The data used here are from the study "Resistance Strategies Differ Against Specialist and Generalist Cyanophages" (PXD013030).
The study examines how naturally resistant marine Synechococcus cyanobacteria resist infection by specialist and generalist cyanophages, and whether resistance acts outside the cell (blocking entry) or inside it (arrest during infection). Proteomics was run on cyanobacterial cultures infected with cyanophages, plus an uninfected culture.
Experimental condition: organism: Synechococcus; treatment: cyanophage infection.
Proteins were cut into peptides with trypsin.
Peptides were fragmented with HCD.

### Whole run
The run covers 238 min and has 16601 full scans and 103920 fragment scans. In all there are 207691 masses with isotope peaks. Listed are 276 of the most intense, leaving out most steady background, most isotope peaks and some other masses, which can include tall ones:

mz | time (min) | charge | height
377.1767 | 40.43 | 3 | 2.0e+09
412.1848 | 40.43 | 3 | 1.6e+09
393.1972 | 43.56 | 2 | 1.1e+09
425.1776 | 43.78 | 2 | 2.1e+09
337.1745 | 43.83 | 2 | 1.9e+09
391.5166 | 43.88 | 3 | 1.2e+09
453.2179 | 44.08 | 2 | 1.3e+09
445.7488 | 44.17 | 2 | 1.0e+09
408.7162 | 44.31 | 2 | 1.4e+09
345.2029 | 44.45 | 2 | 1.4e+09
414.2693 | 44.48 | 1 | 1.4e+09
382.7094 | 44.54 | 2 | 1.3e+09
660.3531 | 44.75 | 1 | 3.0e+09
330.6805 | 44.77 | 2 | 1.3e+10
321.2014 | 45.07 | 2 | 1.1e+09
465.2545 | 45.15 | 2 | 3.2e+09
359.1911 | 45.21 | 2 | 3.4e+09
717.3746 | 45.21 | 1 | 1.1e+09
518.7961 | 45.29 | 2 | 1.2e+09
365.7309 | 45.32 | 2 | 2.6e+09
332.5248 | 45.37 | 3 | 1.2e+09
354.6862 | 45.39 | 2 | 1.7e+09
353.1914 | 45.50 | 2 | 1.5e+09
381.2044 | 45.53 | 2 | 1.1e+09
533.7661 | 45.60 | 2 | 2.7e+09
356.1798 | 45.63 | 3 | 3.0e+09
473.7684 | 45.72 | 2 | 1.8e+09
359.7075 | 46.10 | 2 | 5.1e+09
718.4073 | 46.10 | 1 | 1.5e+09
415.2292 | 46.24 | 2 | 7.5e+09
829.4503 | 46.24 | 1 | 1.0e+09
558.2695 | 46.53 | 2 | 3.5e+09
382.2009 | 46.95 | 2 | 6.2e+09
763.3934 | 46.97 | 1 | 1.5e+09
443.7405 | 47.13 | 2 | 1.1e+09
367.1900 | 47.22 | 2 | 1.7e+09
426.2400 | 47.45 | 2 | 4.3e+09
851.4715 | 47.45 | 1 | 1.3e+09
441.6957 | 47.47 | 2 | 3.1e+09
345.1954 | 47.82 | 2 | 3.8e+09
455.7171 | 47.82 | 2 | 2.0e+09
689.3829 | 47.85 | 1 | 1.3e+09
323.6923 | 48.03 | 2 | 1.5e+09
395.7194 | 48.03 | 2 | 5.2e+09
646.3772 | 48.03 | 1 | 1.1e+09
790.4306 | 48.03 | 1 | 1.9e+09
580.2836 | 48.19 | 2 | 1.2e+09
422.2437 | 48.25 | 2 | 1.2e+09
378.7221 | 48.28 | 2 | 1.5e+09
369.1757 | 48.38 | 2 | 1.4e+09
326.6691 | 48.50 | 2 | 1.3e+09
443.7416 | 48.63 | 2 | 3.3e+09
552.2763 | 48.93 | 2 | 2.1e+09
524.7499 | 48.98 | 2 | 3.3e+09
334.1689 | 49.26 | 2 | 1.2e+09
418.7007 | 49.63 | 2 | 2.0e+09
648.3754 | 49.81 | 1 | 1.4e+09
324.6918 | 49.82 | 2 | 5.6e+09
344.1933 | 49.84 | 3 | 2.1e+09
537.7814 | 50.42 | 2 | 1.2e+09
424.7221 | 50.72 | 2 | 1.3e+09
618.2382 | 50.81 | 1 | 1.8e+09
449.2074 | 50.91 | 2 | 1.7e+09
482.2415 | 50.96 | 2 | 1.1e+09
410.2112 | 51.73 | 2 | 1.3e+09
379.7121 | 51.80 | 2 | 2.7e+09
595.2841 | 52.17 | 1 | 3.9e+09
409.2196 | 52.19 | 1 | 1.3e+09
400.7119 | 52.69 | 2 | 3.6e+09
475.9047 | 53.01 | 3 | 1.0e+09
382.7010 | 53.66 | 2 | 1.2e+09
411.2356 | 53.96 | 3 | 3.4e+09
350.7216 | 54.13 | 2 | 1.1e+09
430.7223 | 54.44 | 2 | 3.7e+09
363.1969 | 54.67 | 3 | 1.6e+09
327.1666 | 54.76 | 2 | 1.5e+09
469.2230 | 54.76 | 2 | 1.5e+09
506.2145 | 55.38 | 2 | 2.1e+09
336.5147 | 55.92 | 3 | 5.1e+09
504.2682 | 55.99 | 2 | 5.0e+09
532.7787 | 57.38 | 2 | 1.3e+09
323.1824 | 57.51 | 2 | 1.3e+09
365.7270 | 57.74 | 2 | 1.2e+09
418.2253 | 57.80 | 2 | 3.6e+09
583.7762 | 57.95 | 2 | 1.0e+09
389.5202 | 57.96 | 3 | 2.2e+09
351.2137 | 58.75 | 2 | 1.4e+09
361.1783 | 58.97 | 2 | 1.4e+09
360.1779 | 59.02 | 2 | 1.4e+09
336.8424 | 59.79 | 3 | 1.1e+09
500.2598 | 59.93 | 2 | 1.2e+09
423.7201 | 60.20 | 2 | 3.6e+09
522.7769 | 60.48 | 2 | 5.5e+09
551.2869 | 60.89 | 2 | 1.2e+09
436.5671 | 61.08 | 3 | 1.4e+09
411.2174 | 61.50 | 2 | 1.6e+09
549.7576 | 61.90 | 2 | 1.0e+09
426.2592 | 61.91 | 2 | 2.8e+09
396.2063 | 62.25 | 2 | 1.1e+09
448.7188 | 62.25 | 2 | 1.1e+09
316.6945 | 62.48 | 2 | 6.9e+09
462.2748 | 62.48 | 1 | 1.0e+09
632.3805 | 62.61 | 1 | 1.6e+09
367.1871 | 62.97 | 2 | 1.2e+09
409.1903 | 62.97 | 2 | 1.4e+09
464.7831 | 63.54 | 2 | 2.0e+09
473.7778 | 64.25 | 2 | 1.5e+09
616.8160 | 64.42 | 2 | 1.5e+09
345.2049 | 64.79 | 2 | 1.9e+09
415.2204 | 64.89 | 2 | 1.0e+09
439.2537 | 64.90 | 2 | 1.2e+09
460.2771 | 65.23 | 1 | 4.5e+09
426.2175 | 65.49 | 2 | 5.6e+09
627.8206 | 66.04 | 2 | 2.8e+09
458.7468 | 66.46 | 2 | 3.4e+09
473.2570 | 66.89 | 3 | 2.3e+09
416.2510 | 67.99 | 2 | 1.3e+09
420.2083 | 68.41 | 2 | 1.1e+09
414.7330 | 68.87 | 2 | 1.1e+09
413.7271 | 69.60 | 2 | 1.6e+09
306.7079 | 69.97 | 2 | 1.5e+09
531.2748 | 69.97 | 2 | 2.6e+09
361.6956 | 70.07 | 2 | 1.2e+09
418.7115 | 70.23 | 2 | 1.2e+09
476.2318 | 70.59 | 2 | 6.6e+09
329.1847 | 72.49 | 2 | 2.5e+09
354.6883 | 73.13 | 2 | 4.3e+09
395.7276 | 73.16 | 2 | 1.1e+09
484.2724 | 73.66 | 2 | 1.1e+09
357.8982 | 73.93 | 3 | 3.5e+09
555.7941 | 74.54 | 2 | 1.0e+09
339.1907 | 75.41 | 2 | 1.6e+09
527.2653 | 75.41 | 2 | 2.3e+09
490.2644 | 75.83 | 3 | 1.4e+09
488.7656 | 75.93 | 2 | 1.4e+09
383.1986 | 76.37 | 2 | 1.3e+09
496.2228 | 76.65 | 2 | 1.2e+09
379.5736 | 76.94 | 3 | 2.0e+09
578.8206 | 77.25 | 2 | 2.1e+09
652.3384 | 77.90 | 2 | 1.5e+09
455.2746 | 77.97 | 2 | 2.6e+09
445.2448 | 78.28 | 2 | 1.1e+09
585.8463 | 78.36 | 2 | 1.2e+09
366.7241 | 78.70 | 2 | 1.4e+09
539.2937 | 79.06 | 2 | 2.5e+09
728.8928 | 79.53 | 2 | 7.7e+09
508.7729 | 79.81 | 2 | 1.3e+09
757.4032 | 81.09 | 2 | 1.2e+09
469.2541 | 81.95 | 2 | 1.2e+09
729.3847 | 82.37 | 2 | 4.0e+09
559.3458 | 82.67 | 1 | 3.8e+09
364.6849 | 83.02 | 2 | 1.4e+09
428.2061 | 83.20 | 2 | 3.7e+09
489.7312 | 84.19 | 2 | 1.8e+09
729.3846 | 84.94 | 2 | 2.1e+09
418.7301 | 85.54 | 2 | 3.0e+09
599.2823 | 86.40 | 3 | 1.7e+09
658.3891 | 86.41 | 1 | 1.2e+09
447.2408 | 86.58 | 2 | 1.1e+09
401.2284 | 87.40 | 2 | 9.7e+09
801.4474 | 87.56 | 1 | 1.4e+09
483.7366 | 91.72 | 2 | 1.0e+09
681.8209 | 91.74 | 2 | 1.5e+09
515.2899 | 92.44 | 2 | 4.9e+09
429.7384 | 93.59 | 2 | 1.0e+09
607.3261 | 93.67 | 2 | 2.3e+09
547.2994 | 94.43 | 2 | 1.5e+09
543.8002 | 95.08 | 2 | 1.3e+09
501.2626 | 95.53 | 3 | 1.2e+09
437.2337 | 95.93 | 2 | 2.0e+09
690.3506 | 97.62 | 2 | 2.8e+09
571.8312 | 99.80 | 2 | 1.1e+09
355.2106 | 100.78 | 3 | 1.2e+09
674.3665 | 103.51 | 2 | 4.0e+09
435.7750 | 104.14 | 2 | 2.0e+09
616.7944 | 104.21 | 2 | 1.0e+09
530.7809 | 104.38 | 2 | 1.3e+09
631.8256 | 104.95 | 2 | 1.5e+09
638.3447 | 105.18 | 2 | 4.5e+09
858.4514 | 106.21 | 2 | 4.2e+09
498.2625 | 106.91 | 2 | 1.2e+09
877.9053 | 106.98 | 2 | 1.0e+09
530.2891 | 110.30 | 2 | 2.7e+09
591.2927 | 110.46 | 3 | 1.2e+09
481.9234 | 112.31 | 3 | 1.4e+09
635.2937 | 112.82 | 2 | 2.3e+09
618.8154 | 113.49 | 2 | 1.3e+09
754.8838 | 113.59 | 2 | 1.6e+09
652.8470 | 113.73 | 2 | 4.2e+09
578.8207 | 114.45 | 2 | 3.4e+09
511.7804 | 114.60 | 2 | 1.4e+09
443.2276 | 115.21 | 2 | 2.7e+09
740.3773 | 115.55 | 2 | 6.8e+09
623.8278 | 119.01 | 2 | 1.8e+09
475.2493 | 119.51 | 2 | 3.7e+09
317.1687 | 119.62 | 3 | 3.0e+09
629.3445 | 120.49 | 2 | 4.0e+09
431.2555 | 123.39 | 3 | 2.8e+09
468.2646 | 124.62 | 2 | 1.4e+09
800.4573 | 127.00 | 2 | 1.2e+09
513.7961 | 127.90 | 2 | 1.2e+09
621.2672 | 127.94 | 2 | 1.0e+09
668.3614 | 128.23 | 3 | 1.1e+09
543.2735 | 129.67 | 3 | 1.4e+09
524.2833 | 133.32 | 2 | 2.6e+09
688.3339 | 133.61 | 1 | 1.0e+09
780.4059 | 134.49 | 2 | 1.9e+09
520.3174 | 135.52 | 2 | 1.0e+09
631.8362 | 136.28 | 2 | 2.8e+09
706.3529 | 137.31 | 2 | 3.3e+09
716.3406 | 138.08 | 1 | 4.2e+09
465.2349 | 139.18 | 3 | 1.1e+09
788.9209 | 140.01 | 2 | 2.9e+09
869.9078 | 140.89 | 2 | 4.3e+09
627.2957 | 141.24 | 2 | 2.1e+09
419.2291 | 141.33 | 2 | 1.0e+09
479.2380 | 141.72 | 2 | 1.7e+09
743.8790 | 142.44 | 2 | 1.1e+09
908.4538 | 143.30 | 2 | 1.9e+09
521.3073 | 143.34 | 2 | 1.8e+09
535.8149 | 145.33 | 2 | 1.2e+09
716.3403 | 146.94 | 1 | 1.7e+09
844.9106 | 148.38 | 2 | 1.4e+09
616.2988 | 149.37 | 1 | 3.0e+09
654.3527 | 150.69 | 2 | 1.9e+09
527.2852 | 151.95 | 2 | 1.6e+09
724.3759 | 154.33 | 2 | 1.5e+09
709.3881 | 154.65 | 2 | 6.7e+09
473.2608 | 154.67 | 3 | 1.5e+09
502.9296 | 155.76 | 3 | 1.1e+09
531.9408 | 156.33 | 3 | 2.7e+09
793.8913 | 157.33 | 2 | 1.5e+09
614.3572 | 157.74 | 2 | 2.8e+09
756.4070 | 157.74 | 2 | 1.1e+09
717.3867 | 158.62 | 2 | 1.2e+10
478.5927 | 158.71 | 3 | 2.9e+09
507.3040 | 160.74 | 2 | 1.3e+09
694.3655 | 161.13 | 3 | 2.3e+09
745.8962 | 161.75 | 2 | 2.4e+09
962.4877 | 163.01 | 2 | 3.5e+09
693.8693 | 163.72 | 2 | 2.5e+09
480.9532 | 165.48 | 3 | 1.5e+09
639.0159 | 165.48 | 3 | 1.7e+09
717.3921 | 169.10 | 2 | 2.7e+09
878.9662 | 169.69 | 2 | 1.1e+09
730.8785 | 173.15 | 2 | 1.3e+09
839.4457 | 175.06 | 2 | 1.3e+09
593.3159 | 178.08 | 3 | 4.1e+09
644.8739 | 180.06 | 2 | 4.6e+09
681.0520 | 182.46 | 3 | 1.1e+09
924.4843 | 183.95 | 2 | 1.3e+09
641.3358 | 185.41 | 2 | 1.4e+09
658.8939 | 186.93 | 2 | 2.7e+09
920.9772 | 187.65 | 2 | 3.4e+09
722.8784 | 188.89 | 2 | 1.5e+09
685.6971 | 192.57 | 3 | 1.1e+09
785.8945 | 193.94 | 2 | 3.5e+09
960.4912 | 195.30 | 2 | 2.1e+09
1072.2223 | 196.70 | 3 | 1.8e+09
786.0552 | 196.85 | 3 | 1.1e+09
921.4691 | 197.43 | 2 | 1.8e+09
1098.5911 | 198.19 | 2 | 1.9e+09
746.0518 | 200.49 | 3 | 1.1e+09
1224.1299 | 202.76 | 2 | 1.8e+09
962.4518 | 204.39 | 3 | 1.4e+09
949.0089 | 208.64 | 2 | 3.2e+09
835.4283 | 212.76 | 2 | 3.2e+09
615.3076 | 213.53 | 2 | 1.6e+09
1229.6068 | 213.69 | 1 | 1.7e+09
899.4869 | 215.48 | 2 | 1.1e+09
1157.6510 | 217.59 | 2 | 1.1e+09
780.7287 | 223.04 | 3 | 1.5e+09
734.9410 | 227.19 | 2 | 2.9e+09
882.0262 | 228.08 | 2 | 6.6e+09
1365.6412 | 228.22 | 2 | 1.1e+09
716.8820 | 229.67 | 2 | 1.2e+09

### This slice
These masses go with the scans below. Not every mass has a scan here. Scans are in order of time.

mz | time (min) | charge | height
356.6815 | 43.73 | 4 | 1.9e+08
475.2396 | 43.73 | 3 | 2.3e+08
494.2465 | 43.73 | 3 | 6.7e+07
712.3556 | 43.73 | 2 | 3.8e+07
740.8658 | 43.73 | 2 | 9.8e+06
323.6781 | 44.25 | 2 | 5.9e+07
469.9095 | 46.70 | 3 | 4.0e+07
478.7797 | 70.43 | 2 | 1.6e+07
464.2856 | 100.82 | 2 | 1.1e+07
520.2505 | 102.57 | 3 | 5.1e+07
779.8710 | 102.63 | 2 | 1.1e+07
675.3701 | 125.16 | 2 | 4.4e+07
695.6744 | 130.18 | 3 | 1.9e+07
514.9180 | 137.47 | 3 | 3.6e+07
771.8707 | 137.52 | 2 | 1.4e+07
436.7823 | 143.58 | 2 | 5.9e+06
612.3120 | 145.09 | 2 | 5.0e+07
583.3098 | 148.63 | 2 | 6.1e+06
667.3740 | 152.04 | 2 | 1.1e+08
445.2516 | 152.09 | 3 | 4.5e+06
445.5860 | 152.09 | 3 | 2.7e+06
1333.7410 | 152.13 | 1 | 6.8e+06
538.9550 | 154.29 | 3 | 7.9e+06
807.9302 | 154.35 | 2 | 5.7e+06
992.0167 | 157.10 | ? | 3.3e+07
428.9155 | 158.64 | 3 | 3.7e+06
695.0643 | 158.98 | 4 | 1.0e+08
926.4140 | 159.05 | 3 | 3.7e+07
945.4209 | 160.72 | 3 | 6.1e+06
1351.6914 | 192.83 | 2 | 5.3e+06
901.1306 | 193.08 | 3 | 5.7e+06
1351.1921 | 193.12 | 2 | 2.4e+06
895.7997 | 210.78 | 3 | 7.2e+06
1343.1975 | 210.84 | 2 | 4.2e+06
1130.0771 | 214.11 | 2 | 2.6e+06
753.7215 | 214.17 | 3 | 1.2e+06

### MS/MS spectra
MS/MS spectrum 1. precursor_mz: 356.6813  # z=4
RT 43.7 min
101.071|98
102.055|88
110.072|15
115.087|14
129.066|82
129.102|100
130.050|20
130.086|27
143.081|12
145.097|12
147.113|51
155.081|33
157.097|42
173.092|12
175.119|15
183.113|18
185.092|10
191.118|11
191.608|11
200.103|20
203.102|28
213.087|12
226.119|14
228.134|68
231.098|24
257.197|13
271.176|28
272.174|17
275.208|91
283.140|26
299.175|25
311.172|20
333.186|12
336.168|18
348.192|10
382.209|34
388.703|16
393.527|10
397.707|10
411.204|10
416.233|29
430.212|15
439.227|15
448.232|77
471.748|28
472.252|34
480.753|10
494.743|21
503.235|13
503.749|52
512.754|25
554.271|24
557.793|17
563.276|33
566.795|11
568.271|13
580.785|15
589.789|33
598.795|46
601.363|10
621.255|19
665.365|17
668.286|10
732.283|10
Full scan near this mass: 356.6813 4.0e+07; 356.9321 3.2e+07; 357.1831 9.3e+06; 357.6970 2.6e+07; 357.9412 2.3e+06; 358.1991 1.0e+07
What each peak is: y1 147.113, y2 275.208, y5 665.365, y5++ 333.186, y6++ 397.707, y7++ 448.232, y8++ 512.754, y9++ 563.276, y10++ 598.795, b2 157.097, b3 228.134, b4 299.175, y1-NH3 130.086, y2-H2O 257.197, y5-CH4SO 601.363, y6-H2O++ 388.703, y7-CH4SO++ 416.233, y7-H2O++ 439.227, y8-CH4SO++ 480.753, y8-H2O++ 503.749, y9-H2O++ 554.271, y10-CH4SO++ 566.795, y10-H2O++ 589.789, b5-H2O 382.209, a2 129.102, a4 271.176, int GA-CO 101.071, int AA-CO 115.087, int GA 129.066, int AA 143.081, int AT-CO 145.097, int AT-H2O 155.081, int AT 173.092, int GAA 200.103, int TE-CO 203.102, int TE-H2O 213.087, int TE 231.098, E immonium 102.055
Sequence: VGAATETEM[+15.9949]KDKK
Confidence in the match: 0.90

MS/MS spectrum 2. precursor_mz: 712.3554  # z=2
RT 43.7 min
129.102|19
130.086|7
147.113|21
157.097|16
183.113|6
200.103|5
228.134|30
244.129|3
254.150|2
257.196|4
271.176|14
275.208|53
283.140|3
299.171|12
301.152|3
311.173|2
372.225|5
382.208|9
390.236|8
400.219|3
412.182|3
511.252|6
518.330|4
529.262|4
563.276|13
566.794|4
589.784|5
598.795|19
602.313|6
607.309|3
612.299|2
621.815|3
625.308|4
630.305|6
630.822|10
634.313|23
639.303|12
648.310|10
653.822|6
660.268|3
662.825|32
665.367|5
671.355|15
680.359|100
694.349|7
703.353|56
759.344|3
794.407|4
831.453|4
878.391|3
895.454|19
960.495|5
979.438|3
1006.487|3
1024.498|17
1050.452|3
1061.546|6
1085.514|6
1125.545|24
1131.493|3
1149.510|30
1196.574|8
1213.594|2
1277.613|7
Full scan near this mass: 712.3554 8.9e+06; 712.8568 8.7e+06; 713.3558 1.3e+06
Same neutral mass as scan 1, at another charge and at about the same time. Shared peaks include that scan's b2, b3, b4, y1, y2, y5, y9++ and y10++.
What each peak is: y1 147.113, y2 275.208, y3 390.236, y4 518.330, y5 665.367, y6 794.407, y7 895.454, y8 1024.498, y9 1125.545, y9++ 563.276, y10 1196.574, y10++ 598.795, y11++ 634.313, y12++ 662.825, b2 157.097, b3 228.134, b4 299.171, b5 400.219, b6 529.262, b7 630.305, b11 1149.510, b12 1277.613, b12++ 639.303, y1-NH3 130.086, y2-H2O 257.196, y3-H2O 372.225, y7-CH4SO 831.453, y8-CH4SO 960.495, y8-H2O 1006.487, y9-CH4SO 1061.546, y10-CH4SO++ 566.794, y10-H2O++ 589.784, y11-H2O++ 625.308, y12-CH4SO++ 630.822, y12-H2O++ 653.822, b5-H2O 382.208, b6-H2O 511.252, b7-H2O 612.299, b11-CH4SO 1085.514, b11-H2O 1131.493, a2 129.102, a4 271.176, a7 602.313, precursor-CH4SO++ 680.359, precursor-H2O++ 703.353, int GAA 200.103, int KD 244.129, int GAAT 301.152
Sequence: VGAATETEM[+15.9949]KDKK
Confidence in the match: 0.90

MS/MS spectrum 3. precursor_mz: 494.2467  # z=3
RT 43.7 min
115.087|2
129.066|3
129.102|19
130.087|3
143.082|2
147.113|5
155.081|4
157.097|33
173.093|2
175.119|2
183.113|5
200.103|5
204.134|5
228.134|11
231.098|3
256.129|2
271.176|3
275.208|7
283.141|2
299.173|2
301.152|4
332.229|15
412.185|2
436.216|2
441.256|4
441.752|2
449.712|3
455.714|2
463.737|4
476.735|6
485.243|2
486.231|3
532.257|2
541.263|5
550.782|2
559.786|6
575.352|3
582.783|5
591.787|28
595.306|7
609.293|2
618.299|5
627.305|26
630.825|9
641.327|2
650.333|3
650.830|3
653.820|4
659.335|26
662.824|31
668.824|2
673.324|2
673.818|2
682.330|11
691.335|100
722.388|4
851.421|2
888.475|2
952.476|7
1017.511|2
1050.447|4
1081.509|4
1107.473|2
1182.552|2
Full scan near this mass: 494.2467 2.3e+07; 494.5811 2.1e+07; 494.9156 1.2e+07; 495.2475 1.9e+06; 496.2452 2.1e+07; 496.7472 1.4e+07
What each peak is: y1 147.113, y2 275.208, y4 575.352, y5 722.388, y6 851.421, y7 952.476, y8++ 541.263, y9++ 591.787, y10++ 627.305, y11++ 662.824, y12++ 691.335, b2 157.097, b3 228.134, b4 299.173, y1-NH3 130.087, y7-CH4SO 888.475, y8-H2O++ 532.257, y9-CH4SO++ 559.786, y9-H2O++ 582.783, y10-CH4SO++ 595.306, y10-H2O++ 618.299, y11-CH4SO++ 630.825, y11-H2O++ 653.820, y12-CH4SO++ 659.335, y12-H2O++ 682.330, a2 129.102, a4 271.176, int AA-CO 115.087, int GA 129.066, int AA 143.082, int AT-H2O 155.081, int AT 173.093, int GAA 200.103, int TE 231.098, int K[+57.0215]D 301.152
Sequence: VGAATETEM[+15.9949]K[+57.0215]DKK
Confidence in the match: 0.35
Next best: VGAATETEM[+15.9949]KDK[+57.0215]K 0.30; VGAATETEM[+15.9949]KD[+57.0215]KK 0.10

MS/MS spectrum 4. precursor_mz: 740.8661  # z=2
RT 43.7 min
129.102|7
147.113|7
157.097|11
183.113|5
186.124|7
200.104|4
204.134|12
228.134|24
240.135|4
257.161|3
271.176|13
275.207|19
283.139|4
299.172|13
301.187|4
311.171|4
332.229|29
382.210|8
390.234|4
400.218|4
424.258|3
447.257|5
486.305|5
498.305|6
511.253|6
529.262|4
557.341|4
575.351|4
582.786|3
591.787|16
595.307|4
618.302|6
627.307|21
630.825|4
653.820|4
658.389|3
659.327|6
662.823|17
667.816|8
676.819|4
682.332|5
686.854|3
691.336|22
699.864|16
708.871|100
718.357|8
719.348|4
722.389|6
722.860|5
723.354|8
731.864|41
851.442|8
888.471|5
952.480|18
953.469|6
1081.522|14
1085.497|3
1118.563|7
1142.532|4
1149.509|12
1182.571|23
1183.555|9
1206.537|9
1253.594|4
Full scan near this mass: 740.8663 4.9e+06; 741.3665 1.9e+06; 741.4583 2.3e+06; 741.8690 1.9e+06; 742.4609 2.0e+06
What each peak is: y1 147.113, y2 332.229, y3 447.257, y4 575.351, y5 722.389, y7 952.480, y8 1081.522, y9 1182.571, y9++ 591.787, y10 1253.594, y10++ 627.307, y11++ 662.823, y12++ 691.336, b2 157.097, b3 228.134, b4 299.172, b5 400.218, b6 529.262, b11 1149.509, b12++ 667.816, y4-H2O 557.341, y5-CH4SO 658.389, y9-CH4SO 1118.563, y9-H2O++ 582.786, y10-CH4SO++ 595.307, y10-H2O++ 618.302, y11-CH4SO++ 630.825, y11-H2O++ 653.820, y12-H2O++ 682.332, b5-H2O 382.210, b6-H2O 511.253, a2 129.102, a4 271.176, precursor-CH4SO++ 708.871, precursor-H2O++ 731.864, int GAA 200.104
Sequence: VGAATETEM[+15.9949]KDK[+57.0215]K
Confidence in the match: 0.40
Next best: VGAATETEM[+15.9949]K[+57.0215]DKK 0.25; VGAATETEM[+15.9949]KD[+57.0215]KK 0.05

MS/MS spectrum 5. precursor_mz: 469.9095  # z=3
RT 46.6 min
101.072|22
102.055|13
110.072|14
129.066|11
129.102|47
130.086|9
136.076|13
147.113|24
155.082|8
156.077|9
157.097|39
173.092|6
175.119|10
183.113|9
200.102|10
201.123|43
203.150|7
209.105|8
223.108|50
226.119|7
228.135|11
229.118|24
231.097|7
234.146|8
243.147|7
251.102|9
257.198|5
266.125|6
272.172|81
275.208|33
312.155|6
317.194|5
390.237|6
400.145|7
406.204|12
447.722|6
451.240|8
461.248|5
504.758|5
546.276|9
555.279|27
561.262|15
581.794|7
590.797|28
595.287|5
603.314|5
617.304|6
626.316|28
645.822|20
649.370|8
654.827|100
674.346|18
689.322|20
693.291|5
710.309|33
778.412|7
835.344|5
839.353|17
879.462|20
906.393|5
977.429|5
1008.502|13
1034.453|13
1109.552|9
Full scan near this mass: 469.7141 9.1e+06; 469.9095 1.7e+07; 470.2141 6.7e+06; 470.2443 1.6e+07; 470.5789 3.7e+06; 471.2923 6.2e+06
Relative to scan 1, this peptide measures about 15.99 Da lighter. Shared peaks include scan 1's b2, b3, y1 and y2. Shifted by that mass, divided by the ion's charge: scan 1's y5 to 649.370, y8++ to 504.758, y9++ to 555.279, y10++ to 590.797.
What each peak is: y1 147.113, y2 275.208, y3 390.237, y5 649.370, y6 778.412, y7 879.462, y8 1008.502, y8++ 504.758, y9 1109.552, y9++ 555.279, y10++ 590.797, y11++ 626.316, y12++ 654.827, b2 157.097, b3 228.135, y1-NH3 130.086, y2-H2O 257.198, y9-H2O++ 546.276, y10-H2O++ 581.794, y12-H2O++ 645.822, a2 129.102, int GA-CO 101.072, int GA 129.066, int AT-H2O 155.082, int AT 173.092, int GAA 200.102, int TE 231.097, E immonium 102.055
Sequence: VGAATETEMKDKK
Confidence in the match: 0.99

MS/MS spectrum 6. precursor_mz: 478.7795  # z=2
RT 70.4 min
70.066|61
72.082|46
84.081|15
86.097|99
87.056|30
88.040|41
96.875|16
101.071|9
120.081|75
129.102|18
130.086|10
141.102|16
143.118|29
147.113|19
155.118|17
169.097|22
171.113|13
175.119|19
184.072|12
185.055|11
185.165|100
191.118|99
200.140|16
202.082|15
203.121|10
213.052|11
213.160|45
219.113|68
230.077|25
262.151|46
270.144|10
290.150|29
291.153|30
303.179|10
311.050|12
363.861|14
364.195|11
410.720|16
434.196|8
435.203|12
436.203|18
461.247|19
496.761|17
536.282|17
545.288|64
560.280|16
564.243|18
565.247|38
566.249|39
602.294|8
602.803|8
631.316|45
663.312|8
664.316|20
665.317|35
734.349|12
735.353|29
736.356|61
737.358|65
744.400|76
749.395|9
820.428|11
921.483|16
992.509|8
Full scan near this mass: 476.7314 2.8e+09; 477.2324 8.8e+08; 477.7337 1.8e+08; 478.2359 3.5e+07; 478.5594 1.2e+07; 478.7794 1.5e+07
What each peak is: y1 175.119, y2 303.179, y4 560.280, y5 631.316, y6 744.400, b2 213.160, y6-NH3++ 364.195, a2 185.165, V immonium 72.082, L/I immonium 86.097, Q immonium 101.071
Sequence: LVIAQEQR
Confidence in the match: 0.99

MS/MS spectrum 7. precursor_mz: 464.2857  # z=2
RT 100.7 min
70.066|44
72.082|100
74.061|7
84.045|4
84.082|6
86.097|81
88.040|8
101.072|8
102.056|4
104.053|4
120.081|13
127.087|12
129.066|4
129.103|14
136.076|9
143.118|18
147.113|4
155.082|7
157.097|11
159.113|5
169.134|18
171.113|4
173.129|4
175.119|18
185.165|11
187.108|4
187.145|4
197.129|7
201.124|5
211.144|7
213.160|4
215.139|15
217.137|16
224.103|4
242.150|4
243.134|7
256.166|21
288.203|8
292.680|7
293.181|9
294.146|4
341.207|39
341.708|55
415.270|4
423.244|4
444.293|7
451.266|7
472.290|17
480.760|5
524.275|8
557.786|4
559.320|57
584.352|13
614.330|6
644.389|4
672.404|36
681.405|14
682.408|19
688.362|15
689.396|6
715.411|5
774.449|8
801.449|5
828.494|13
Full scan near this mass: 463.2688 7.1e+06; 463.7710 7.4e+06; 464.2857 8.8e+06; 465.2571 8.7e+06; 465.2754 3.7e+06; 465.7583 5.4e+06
What each peak is: y1 175.119, y2 288.203, y4 472.290, y5 559.320, y6 672.404, y8 828.494, b2 157.097, b3 256.166, a2 129.103, int IS-CO 173.129, int VI-CO 185.165, int IS 201.124, int VI 213.160, P immonium 70.066, V immonium 72.082, L/I immonium 86.097
Sequence: VGVISPSIR
Confidence in the match: 0.99

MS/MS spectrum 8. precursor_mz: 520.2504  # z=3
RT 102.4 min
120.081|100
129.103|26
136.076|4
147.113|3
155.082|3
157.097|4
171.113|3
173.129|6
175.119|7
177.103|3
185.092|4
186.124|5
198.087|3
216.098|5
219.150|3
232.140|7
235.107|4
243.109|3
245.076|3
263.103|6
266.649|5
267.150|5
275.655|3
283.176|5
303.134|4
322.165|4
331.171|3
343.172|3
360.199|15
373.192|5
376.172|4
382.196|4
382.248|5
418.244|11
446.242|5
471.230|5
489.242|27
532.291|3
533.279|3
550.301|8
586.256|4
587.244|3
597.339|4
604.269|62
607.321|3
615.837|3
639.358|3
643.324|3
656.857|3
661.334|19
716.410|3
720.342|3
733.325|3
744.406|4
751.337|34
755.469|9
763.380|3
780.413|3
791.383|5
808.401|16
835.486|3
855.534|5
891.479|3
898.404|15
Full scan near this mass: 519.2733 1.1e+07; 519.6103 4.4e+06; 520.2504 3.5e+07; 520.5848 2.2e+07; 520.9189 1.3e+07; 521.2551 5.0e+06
What each peak is: y1 175.119, y2 232.140, y3 360.199, y4 489.242, y5 604.269, y6 751.337, y6++ 376.172, y7 898.404, b4 446.242, b5 533.279, b6 661.334, b6++ 331.171, b7 808.401, y3-NH3 343.172, y4-H2O 471.230, y5-H2O 586.256, y5-NH3 587.244, y6-H2O 733.325, b4-CH4SO 382.248, b6-CH4SO 597.339, b6-H2O 643.324, b6-H2O++ 322.165, b7-CH4SO 744.406, b7-NH3 791.383, b8-CH4SO 891.479, a7 780.413, int LG 171.113, int SQ-H2O 198.087, int SQ 216.098, int FD-CO 235.107, int DE 245.076, int FD 263.103, F immonium 120.081
Sequence: KLGM[+15.9949]SQFFDEQGR
Confidence in the match: 0.99

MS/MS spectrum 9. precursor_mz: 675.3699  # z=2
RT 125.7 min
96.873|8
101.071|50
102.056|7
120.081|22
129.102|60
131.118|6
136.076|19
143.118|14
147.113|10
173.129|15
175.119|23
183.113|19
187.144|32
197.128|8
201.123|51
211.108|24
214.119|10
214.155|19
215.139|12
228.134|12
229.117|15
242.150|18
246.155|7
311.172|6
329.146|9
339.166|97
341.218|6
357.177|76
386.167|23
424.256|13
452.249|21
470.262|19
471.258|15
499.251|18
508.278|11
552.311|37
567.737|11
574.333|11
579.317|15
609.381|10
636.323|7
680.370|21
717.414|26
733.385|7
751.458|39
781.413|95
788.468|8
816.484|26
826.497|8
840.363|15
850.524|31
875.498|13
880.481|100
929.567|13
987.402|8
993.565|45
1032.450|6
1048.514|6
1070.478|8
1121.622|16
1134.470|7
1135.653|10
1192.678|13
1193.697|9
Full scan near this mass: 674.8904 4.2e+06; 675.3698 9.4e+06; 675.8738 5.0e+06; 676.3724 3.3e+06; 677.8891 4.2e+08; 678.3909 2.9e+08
What each peak is: y1 147.113, y4 508.278, y5 579.317, y6 680.370, y7 781.413, y8 880.481, y9 993.565, y10 1121.622, b2 229.117, b3 357.177, b4 470.262, y1-H2O 129.102, y7-CH4SO 717.414, y8-CH4SO 816.484, y9-CH4SO 929.567, b2-H2O 211.108, b3-H2O 339.166, b4-H2O 452.249, a1 102.056, a2 201.123, int TL-CO 187.144, int TL-H2O 197.128, int QI-CO 214.155, int TL 215.139, int VQ 228.134, int QI 242.150, int VQI 341.218, Q immonium 101.071
Sequence: EVQIVTTAM[+15.9949]TLK
Confidence in the match: 0.99

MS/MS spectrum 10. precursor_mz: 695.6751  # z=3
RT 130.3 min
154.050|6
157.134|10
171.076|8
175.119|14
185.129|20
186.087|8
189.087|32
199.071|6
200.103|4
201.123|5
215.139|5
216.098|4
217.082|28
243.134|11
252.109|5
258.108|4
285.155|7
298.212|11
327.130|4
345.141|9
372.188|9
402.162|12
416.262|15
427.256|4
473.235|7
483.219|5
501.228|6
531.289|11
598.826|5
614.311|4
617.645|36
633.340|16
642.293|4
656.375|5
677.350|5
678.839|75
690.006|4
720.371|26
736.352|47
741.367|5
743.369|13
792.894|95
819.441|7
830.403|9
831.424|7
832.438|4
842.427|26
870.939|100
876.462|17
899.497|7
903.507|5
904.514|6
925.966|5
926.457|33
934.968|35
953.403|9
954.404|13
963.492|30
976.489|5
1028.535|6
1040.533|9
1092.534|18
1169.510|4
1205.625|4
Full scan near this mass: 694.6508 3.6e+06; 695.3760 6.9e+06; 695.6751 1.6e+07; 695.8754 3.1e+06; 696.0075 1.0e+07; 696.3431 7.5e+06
What each peak is: y1 175.119, y3 416.262, y4 531.289, y6 743.369, y6++ 372.188, y7 830.403, y9 1040.533, y10++ 598.826, y11++ 678.839, y12++ 736.352, y13++ 792.894, y14++ 842.427, y15++ 870.939, y16++ 934.968, b2 217.082, b3 345.141, b4 402.162, b5 501.228, b6 614.311, y8-NH3 926.457, y16-H2O++ 925.966, b2-H2O 199.071, b3-H2O 327.130, b5-H2O 483.219, a2 189.087, a5 473.235, int QG 186.087, int IS 201.123, int EQ 258.108, int QGV 285.155
Sequence: SEQGVLDC[+57.0215]RPISPDDLQR
Confidence in the match: 0.99
Probably co-isolated: ALLESGVSPM[+15.9949]TLR, 2+, precursor 695.37. Ions: b2 185.129, b3 298.212, b4 427.256, y5 633.340, y6 720.371, y7 819.441, y8 876.462, y9 963.492, y10 1092.534, y11 1205.625

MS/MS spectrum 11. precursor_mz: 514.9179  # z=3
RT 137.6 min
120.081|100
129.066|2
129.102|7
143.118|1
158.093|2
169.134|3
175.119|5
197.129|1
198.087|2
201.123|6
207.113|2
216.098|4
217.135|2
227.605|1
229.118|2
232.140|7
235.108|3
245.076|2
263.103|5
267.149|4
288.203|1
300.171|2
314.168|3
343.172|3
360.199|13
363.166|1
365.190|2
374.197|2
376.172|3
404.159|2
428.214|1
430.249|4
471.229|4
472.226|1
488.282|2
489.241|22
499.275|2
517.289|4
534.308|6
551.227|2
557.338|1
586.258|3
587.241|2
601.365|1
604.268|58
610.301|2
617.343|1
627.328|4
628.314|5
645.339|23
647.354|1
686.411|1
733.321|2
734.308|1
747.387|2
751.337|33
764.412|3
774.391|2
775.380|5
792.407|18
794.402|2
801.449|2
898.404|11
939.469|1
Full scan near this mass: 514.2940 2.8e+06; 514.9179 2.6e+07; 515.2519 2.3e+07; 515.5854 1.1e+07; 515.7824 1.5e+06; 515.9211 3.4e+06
Relative to scan 8, the neutral mass is about 16.00 Da lighter. Shared peaks include scan 8's y1, y2, y3, y4, y5, y6, y6++ and y7. Shifted by that mass: that scan's b4 to 430.249, b6 to 645.339, b7 to 792.407.
What each peak is: y1 175.119, y2 232.140, y3 360.199, y4 489.241, y5 604.268, y6 751.337, y6++ 376.172, y7 898.404, b4 430.249, b6 645.339, b7 792.407, b8 939.469, y1-NH3 158.093, y3-NH3 343.172, y4-H2O 471.229, y5-H2O 586.258, y5-NH3 587.241, y6-H2O 733.321, y6-NH3 734.308, b4-NH3++ 207.113, b5-H2O 499.275, b6-H2O 627.328, b6-NH3 628.314, b6-H2O++ 314.168, b7-H2O 774.391, b7-NH3 775.380, a6 617.343, a7 764.412, int SQ-H2O 198.087, int SQ 216.098, int FD-CO 235.108, int DE 245.076, int FD 263.103, int SQF 363.166, int GMSQ 404.159, F immonium 120.081
Sequence: KLGMSQFFDEQGR
Confidence in the match: 0.99

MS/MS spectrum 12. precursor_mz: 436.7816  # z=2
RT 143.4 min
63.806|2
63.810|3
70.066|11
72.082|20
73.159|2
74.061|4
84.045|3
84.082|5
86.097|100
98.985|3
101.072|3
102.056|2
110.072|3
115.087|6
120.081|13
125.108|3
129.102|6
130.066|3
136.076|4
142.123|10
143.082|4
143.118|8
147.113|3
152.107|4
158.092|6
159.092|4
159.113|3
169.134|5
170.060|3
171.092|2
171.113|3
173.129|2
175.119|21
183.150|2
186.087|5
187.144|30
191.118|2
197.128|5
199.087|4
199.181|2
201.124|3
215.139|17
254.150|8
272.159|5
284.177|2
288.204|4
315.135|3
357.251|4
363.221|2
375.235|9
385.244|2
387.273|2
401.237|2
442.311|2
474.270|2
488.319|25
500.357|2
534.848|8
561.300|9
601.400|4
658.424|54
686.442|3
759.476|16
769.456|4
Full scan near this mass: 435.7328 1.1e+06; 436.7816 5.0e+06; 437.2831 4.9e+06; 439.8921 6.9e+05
What each peak is: y1 175.119, y2 288.204, y3 375.235, y4 488.319, y5 601.400, y6 658.424, y7 759.476, b2 215.139, b3 272.159, b4 385.244, y1-NH3 158.092, b2-H2O 197.128, b3-H2O 254.150, a2 187.144, a4 357.251, int GI-CO 143.118, int GI 171.113, int LS-CO 173.129, int LS 201.124, T immonium 74.061, L/I immonium 86.097
Sequence: LTGILSLR
Confidence in the match: 0.99

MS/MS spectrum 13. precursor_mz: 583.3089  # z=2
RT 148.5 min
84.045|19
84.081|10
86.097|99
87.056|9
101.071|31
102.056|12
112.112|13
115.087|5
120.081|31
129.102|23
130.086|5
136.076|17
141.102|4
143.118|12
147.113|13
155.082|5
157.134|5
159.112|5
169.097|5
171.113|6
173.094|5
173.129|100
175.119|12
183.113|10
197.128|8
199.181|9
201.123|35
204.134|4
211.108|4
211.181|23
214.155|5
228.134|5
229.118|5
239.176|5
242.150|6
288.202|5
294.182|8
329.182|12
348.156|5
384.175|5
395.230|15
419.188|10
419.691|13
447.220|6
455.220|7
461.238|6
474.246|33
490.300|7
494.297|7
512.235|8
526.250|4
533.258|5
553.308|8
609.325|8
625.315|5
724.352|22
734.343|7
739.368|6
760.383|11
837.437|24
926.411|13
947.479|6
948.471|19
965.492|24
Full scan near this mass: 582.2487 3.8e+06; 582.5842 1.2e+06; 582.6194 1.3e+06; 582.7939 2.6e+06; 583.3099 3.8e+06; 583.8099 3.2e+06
What each peak is: y1 147.113, y2 294.182, y3 395.230, y4 494.297, y5 609.325, y6 724.352, y7 837.437, y8 965.492, b2 201.123, b3 329.182, y1-H2O 129.102, y1-NH3 130.086, y8-H2O 947.479, y8-NH3 948.471, y8-H2O++ 474.246, b2-H2O 183.113, a2 173.129, int IQ-CO 214.155, int LD 229.118, int IQ 242.150, Q-NH3 immonium 84.045, K-NH3 immonium 84.081, L/I immonium 86.097, Q immonium 101.071, F immonium 120.081
Sequence: SIQLDDVTFK
Confidence in the match: 0.99

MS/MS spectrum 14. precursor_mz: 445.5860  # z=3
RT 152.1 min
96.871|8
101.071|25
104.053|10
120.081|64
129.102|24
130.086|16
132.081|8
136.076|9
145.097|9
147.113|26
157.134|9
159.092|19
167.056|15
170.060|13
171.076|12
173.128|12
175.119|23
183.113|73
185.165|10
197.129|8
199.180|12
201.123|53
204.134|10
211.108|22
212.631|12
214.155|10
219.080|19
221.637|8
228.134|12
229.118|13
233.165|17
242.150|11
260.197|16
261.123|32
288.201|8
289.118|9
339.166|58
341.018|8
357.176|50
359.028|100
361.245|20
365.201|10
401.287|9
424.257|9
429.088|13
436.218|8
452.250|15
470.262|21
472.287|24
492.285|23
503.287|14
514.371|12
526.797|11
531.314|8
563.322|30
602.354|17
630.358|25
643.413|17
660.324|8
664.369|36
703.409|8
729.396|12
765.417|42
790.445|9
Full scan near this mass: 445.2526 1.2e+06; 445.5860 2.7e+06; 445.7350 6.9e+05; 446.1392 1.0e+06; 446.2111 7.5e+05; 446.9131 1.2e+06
What each peak is: y1 147.113, y2 260.197, y3 361.245, y4 492.285, y5 563.322, y6 664.369, y7 765.417, b2 229.118, b3 357.176, b4 470.262, y1-H2O 129.102, y1-NH3 130.086, b2-H2O 211.108, b3-H2O 339.166, b4-H2O 452.250, a2 201.123, Q immonium 101.071, M immonium 104.053
Sequence: EVQIVTTAMTLK with an M+1 precursor
Confidence in the match: 0.99

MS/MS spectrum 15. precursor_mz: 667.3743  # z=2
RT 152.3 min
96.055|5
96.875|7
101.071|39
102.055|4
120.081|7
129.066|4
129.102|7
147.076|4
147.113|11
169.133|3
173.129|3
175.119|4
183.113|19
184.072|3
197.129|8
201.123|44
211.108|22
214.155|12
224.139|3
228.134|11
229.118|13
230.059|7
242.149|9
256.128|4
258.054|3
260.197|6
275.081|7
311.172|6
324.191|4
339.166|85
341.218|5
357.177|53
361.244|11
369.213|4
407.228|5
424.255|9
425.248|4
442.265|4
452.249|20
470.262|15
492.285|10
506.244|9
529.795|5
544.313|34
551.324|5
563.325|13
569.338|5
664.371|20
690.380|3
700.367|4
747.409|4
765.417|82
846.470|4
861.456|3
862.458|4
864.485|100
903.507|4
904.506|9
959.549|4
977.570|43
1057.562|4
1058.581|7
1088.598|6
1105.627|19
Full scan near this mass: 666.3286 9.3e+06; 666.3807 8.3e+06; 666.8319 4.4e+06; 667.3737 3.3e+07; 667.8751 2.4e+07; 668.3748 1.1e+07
Compared with scan 9, the neutral mass is about 15.99 Da lighter. The peaks in common include scan 9's b2, b3, b4 and y1. Shifted by that mass: scan 9's y4 to 492.285, y5 to 563.325, y6 to 664.371, y7 to 765.417, y8 to 864.485.
What each peak is: y1 147.113, y2 260.197, y3 361.244, y4 492.285, y5 563.325, y6 664.371, y7 765.417, y8 864.485, y9 977.570, y10 1105.627, b2 229.118, b3 357.177, b4 470.262, y1-H2O 129.102, y7-H2O 747.409, y8-H2O 846.470, y10-NH3 1088.598, y10-H2O++ 544.313, b2-H2O 211.108, b3-H2O 339.166, b4-H2O 452.249, b5-H2O 551.324, a1 102.055, a2 201.123, a4 442.265, int QI-CO 214.155, int VQ 228.134, int QI 242.149, int VQI 341.218, Q immonium 101.071
Sequence: EVQIVTTAMTLK
Confidence in the match: 0.99

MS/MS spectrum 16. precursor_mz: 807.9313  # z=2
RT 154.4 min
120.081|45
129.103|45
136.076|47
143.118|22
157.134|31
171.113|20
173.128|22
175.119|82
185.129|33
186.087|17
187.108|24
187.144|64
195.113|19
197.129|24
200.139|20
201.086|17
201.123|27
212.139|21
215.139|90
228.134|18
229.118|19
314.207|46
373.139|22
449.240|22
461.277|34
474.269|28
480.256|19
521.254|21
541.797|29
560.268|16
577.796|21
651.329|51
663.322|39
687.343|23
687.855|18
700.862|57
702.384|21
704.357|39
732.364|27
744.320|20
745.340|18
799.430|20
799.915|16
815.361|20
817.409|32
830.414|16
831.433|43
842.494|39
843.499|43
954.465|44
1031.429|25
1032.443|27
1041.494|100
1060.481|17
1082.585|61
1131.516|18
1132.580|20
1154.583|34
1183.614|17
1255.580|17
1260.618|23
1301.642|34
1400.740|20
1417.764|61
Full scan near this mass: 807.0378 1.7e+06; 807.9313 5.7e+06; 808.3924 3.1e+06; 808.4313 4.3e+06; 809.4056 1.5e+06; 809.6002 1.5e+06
What each peak is: y1 175.119, y4 474.269, y6 702.384, y7 817.409, y8 954.465, y9 1041.494, y9++ 521.254, y10 1154.583, y10++ 577.796, y11 1301.642, y11++ 651.329, y12++ 700.862, b2 215.139, b3 314.207, b4 461.277, b2-H2O 197.129, a2 187.144, int AV-CO 143.118, int AV 171.113, int IS-CO 173.128, int EA 201.086, int IS 201.123, int DL 229.118, F immonium 120.081
Sequence: TIVFISHDLDEAVR
Confidence in the match: 0.99

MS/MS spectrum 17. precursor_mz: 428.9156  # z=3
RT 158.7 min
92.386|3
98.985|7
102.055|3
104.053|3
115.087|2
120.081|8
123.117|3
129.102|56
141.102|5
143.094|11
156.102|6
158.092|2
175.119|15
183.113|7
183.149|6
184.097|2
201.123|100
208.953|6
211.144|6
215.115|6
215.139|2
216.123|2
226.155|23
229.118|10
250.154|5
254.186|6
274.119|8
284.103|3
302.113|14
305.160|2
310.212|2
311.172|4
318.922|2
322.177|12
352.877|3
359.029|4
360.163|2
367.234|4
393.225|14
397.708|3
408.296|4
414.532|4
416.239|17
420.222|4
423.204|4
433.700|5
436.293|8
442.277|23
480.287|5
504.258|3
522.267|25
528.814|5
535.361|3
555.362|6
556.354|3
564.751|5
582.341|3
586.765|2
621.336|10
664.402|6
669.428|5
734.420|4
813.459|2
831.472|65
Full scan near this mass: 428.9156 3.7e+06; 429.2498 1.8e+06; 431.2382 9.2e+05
What each peak is: y1 175.119, y3 393.225, y4 522.267, y5 621.336, y5++ 311.172, y6 734.420, y7 831.472, y7++ 416.239, y8++ 480.287, y9++ 528.814, y9+++ 352.877, b2 229.118, b6 664.402, y1-NH3 158.092, y2-NH3 305.160, y4-H2O 504.258, y7-H2O 813.459, a2 201.123, int LP-CO 183.149, int LP 211.144, int PK 226.155, int PLV 310.212, int LPKP 436.293, int PKPLV 535.361, E immonium 102.055, F immonium 120.081
Sequence: DLPKPLVEAFR
Confidence in the match: 0.99

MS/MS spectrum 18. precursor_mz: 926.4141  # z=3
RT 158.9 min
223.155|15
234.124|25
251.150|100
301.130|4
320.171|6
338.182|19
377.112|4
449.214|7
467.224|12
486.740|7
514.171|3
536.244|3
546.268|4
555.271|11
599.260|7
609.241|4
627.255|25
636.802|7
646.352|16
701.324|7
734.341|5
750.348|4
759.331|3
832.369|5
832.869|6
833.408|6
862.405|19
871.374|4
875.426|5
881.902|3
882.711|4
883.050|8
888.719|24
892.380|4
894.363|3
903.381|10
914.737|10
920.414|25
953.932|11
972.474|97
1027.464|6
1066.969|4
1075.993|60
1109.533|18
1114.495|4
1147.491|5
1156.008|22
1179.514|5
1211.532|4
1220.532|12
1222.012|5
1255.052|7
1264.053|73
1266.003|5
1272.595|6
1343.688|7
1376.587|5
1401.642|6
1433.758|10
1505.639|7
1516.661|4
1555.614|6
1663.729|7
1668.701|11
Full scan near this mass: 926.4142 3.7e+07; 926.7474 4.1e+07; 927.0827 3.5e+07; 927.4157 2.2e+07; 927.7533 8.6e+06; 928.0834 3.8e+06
What each peak is: y6 646.352, y8 875.426, y9 972.474, y9++ 486.740, y10 1109.533, y10++ 555.271, y11 1272.595, y11++ 636.802, y12 1401.642, y12++ 701.324, y13 1516.661, y14 1663.729, y14++ 832.369, y15++ 881.902, y17++ 953.932, y18++ 1027.464, y19++ 1075.993, y20++ 1156.008, y21++ 1220.532, y22++ 1264.053, y23+++ 888.719, b2 251.150, b3 338.182, b4 467.224, b5 627.255, b7 871.374, b10 1114.495, b12 1376.587, b13 1505.639, b14 1668.701, b15++ 903.381, y10-H2O++ 546.268, y20-NH3++ 1147.491, y21-H2O++ 1211.532, b3-H2O 320.171, b4-H2O 449.214, b5-H2O 609.241, a2 223.155, a5 599.260, precursor-H2O+++ 920.414, int YH 301.130, int SEC[+57.0215] 377.112, int HSEC[+57.0215] 514.171, y14++ isotope 832.869
Sequence: LHSEC[+57.0215]PFGSVFDEYHPNDSAALER
Confidence in the match: 0.99

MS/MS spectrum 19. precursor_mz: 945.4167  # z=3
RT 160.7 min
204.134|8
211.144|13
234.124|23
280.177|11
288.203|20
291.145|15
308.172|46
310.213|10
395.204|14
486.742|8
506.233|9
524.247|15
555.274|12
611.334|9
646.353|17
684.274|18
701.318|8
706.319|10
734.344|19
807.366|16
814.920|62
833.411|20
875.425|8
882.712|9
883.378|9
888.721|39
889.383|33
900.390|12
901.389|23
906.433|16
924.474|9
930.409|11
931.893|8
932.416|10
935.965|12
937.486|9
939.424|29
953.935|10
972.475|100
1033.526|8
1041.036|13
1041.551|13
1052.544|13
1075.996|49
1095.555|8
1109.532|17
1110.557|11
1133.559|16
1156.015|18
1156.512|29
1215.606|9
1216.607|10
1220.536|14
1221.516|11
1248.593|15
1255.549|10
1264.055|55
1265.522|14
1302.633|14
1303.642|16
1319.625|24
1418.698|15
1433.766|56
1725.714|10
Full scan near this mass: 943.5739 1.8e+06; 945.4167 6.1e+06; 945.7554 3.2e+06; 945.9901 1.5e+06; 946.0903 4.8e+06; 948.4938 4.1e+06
What each peak is: y6 646.353, y8 875.425, y9 972.475, y9++ 486.742, y10 1109.532, y10++ 555.274, y12++ 701.318, y17++ 953.935, y19++ 1075.996, y20++ 1156.015, y21++ 1220.536, y22++ 1264.055, b2 308.172, b3 395.204, b4 524.247, b5 684.274, b14 1725.714, b15++ 931.893, b4-H2O 506.233, a2 280.177, precursor-H2O+++ 939.424, y20++ isotope 1156.512
Sequence: LH[+57.0215]SEC[+57.0215]PFGSVFDEYHPNDSAALER
Confidence in the match: 0.30
Next best: [+57.0215]-LHSEC[+57.0215]PFGSVFDEYHPNDSAALER 0.05

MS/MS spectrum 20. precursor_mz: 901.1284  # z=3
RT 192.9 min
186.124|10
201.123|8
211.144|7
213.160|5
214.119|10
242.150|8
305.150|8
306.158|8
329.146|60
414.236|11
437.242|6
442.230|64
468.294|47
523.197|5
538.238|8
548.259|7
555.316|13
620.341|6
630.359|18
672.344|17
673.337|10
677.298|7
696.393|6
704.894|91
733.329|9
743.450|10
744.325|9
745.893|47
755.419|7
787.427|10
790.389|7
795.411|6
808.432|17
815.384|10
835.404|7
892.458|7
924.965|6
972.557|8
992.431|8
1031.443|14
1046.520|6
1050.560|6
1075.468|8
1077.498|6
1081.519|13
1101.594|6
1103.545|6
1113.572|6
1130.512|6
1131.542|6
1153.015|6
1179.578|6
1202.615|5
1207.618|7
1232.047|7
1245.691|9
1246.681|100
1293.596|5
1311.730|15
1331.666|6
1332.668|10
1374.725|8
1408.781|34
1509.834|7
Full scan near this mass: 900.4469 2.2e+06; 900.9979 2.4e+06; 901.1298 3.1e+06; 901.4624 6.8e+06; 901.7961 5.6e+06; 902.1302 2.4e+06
What each peak is: y6 630.359, y7 743.450, y9 972.557, y10 1101.594, y12 1311.730, y13 1408.781, y13++ 704.894, y14 1509.834, y14++ 755.419, b4 523.197, b6 733.329, b8 992.431, b11 1293.596, b9-H2O 1075.468, int LGA 242.150, int PPLE 437.242
Sequence: FNM[+15.9949]NPLC[+57.0215]VTVTPPLETQLGAQNLK
Confidence in the match: 0.90

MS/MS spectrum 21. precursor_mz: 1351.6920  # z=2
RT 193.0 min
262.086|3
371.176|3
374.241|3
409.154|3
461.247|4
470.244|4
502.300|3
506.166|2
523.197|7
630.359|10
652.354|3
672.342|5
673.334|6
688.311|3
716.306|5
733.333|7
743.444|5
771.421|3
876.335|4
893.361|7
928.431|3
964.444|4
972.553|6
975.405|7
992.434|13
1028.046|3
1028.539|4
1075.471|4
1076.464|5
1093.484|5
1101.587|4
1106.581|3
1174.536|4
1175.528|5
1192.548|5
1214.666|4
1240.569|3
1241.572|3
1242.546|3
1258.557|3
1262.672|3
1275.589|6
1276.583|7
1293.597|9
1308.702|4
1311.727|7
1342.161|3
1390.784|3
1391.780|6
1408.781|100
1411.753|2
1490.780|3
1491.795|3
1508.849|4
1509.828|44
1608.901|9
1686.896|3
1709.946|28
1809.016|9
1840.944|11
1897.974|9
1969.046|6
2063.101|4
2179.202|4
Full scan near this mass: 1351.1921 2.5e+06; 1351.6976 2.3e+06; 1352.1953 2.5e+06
What each peak is: y3 374.241, y4 502.300, y6 630.359, y7 743.444, y9 972.553, y10 1101.587, y11 1214.666, y12 1311.727, y13 1408.781, y14 1509.828, y15 1608.901, y16 1709.946, y17 1809.016, y18 1969.046, y20 2179.202, b3 409.154, b4 523.197, b6 733.333, b7 893.361, b8 992.434, b9 1093.484, b10 1192.548, b11 1293.597, y13-H2O 1390.784, b4-NH3 506.166, b6-NH3 716.306, b7-NH3 876.335, b8-CH4SO 928.431, b8-NH3 975.405, b9-H2O 1075.471, b9-NH3 1076.464, b10-H2O 1174.536, b10-NH3 1175.528, b11-H2O 1275.589, b11-NH3 1276.583, a8 964.444, int NM[+15.9949] 262.086, int PLC[+57.0215] 371.176, int PLC[+57.0215]V 470.244, y13-H2O isotope 1391.780
Sequence: FNM[+15.9949]NPLC[+57.0215]VTVTPPLETQLGAQNLK with an M+1 precursor
Confidence in the match: 0.99

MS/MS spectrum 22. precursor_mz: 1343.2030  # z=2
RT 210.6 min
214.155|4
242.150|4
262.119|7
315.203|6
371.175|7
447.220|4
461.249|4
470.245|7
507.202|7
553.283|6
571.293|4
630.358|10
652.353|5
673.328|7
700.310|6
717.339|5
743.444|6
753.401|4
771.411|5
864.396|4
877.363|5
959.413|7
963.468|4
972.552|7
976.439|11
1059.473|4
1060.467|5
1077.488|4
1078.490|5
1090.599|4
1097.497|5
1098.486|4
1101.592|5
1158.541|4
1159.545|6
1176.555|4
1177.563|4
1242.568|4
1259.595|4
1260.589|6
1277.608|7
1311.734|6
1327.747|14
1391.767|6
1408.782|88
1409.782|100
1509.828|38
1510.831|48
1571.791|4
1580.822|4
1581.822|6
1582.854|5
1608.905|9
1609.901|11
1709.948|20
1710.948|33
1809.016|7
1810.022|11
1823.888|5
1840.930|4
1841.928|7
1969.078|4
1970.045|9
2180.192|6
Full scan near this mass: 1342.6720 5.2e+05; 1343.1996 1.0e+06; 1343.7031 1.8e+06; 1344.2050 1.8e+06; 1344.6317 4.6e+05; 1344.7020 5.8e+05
Compared with scan 20, the neutral mass is about 15.97 Da lighter. Shared peaks include that scan's y6, y7, y9, y10, y12, y13 and y14. Shifted by that mass: that scan's b8 to 976.439, b11 to 1277.608.
What each peak is: y6 630.358, y7 743.444, y9 972.552, y10 1101.592, y12 1311.734, y13 1408.782, y14 1509.828, y15 1608.905, y16 1709.948, y17 1809.016, b2 262.119, b4 507.202, b6 717.339, b7 877.363, b8 976.439, b9 1077.488, b10 1176.555, b11 1277.608, y13-NH3 1391.767, b6-NH3 700.310, b8-NH3 959.413, b9-H2O 1059.473, b9-NH3 1060.467, b10-H2O 1158.541, b11-H2O 1259.595, b11-NH3 1260.589, int QL-CO 214.155, int QL 242.150, int PLC[+57.0215] 371.175, int PLC[+57.0215]V 470.245, int PLC[+57.0215]VT 571.293, b9 isotope 1078.490, b10 isotope 1177.563, y13 isotope 1409.782, y14 isotope 1510.831, y15 isotope 1609.901, y16 isotope 1710.948, y17 isotope 1810.022
Sequence: FNMNPLC[+57.0215]VTVTPPLETQLGAQNLK
Confidence in the match: 0.90

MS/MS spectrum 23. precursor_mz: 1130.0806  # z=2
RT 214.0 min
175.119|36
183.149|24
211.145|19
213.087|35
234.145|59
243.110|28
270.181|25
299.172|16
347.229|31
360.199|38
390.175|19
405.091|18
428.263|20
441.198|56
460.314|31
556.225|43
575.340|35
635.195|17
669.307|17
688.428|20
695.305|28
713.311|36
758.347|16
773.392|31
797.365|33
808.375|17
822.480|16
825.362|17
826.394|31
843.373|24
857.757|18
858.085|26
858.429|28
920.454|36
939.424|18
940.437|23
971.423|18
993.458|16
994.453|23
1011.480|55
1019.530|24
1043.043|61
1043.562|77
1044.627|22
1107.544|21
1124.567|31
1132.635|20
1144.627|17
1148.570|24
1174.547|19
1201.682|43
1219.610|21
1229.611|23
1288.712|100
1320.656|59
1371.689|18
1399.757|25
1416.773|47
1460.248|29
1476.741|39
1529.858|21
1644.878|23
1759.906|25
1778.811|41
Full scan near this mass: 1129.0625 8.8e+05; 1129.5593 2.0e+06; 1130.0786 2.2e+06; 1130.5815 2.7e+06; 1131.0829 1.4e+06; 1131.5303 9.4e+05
What each peak is: y2 234.145, y3 347.229, y4 460.314, y5 575.340, y6 688.428, y12 1201.682, y13 1288.712, y14 1416.773, y15 1529.858, y16 1644.878, y17 1759.906, y20++ 1043.043, b8 843.373, b9 971.423, y14-NH3 1399.757, b8-H2O 825.362, int GGQ 243.110, int GQL 299.172, int PDLD 441.198, int PDLDD 556.225, int PDLDDL 669.307
Sequence: SSPDLDDLQSASGGQLLDLISK
Confidence in the match: 0.90

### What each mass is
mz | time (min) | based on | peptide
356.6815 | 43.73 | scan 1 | VGAATETEM[+15.9949]KDKK
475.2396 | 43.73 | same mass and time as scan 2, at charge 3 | VGAATETEM[+15.9949]KDKK
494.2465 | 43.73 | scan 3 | VGAATETEM[+15.9949]K[+57.0215]DKK (only a guess)
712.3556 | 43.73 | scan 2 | VGAATETEM[+15.9949]KDKK
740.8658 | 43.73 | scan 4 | VGAATETEM[+15.9949]KDK[+57.0215]K (only a guess)
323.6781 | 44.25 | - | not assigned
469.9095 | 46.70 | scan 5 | VGAATETEMKDKK
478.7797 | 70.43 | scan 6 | LVIAQEQR
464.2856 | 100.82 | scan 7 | VGVISPSIR
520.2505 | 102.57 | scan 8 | KLGM[+15.9949]SQFFDEQGR
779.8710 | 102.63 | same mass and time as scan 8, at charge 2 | KLGM[+15.9949]SQFFDEQGR
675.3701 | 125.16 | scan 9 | EVQIVTTAM[+15.9949]TLK
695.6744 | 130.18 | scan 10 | SEQGVLDC[+57.0215]RPISPDDLQR
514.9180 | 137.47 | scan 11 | KLGMSQFFDEQGR
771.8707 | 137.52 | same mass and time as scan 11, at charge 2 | KLGMSQFFDEQGR
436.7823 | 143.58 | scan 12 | LTGILSLR
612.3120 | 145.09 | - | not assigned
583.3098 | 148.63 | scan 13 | SIQLDDVTFK
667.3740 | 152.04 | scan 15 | EVQIVTTAMTLK
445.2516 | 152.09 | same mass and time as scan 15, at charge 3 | EVQIVTTAMTLK
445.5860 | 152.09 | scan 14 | EVQIVTTAMTLK with an M+1 precursor
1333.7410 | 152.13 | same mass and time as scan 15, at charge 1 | EVQIVTTAMTLK
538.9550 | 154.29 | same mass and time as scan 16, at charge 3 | TIVFISHDLDEAVR
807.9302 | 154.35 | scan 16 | TIVFISHDLDEAVR
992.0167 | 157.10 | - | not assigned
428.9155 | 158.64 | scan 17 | DLPKPLVEAFR
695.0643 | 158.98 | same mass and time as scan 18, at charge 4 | LHSEC[+57.0215]PFGSVFDEYHPNDSAALER
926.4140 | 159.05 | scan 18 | LHSEC[+57.0215]PFGSVFDEYHPNDSAALER
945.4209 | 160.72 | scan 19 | LH[+57.0215]SEC[+57.0215]PFGSVFDEYHPNDSAALER (only a guess)
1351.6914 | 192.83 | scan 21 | FNM[+15.9949]NPLC[+57.0215]VTVTPPLETQLGAQNLK with an M+1 precursor
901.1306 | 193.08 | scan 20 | FNM[+15.9949]NPLC[+57.0215]VTVTPPLETQLGAQNLK
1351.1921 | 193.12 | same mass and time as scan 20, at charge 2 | FNM[+15.9949]NPLC[+57.0215]VTVTPPLETQLGAQNLK
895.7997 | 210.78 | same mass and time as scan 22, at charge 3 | FNMNPLC[+57.0215]VTVTPPLETQLGAQNLK
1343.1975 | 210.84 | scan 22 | FNMNPLC[+57.0215]VTVTPPLETQLGAQNLK
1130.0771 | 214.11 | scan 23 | SSPDLDDLQSASGGQLLDLISK
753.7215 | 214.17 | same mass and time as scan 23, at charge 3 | SSPDLDDLQSASGGQLLDLISK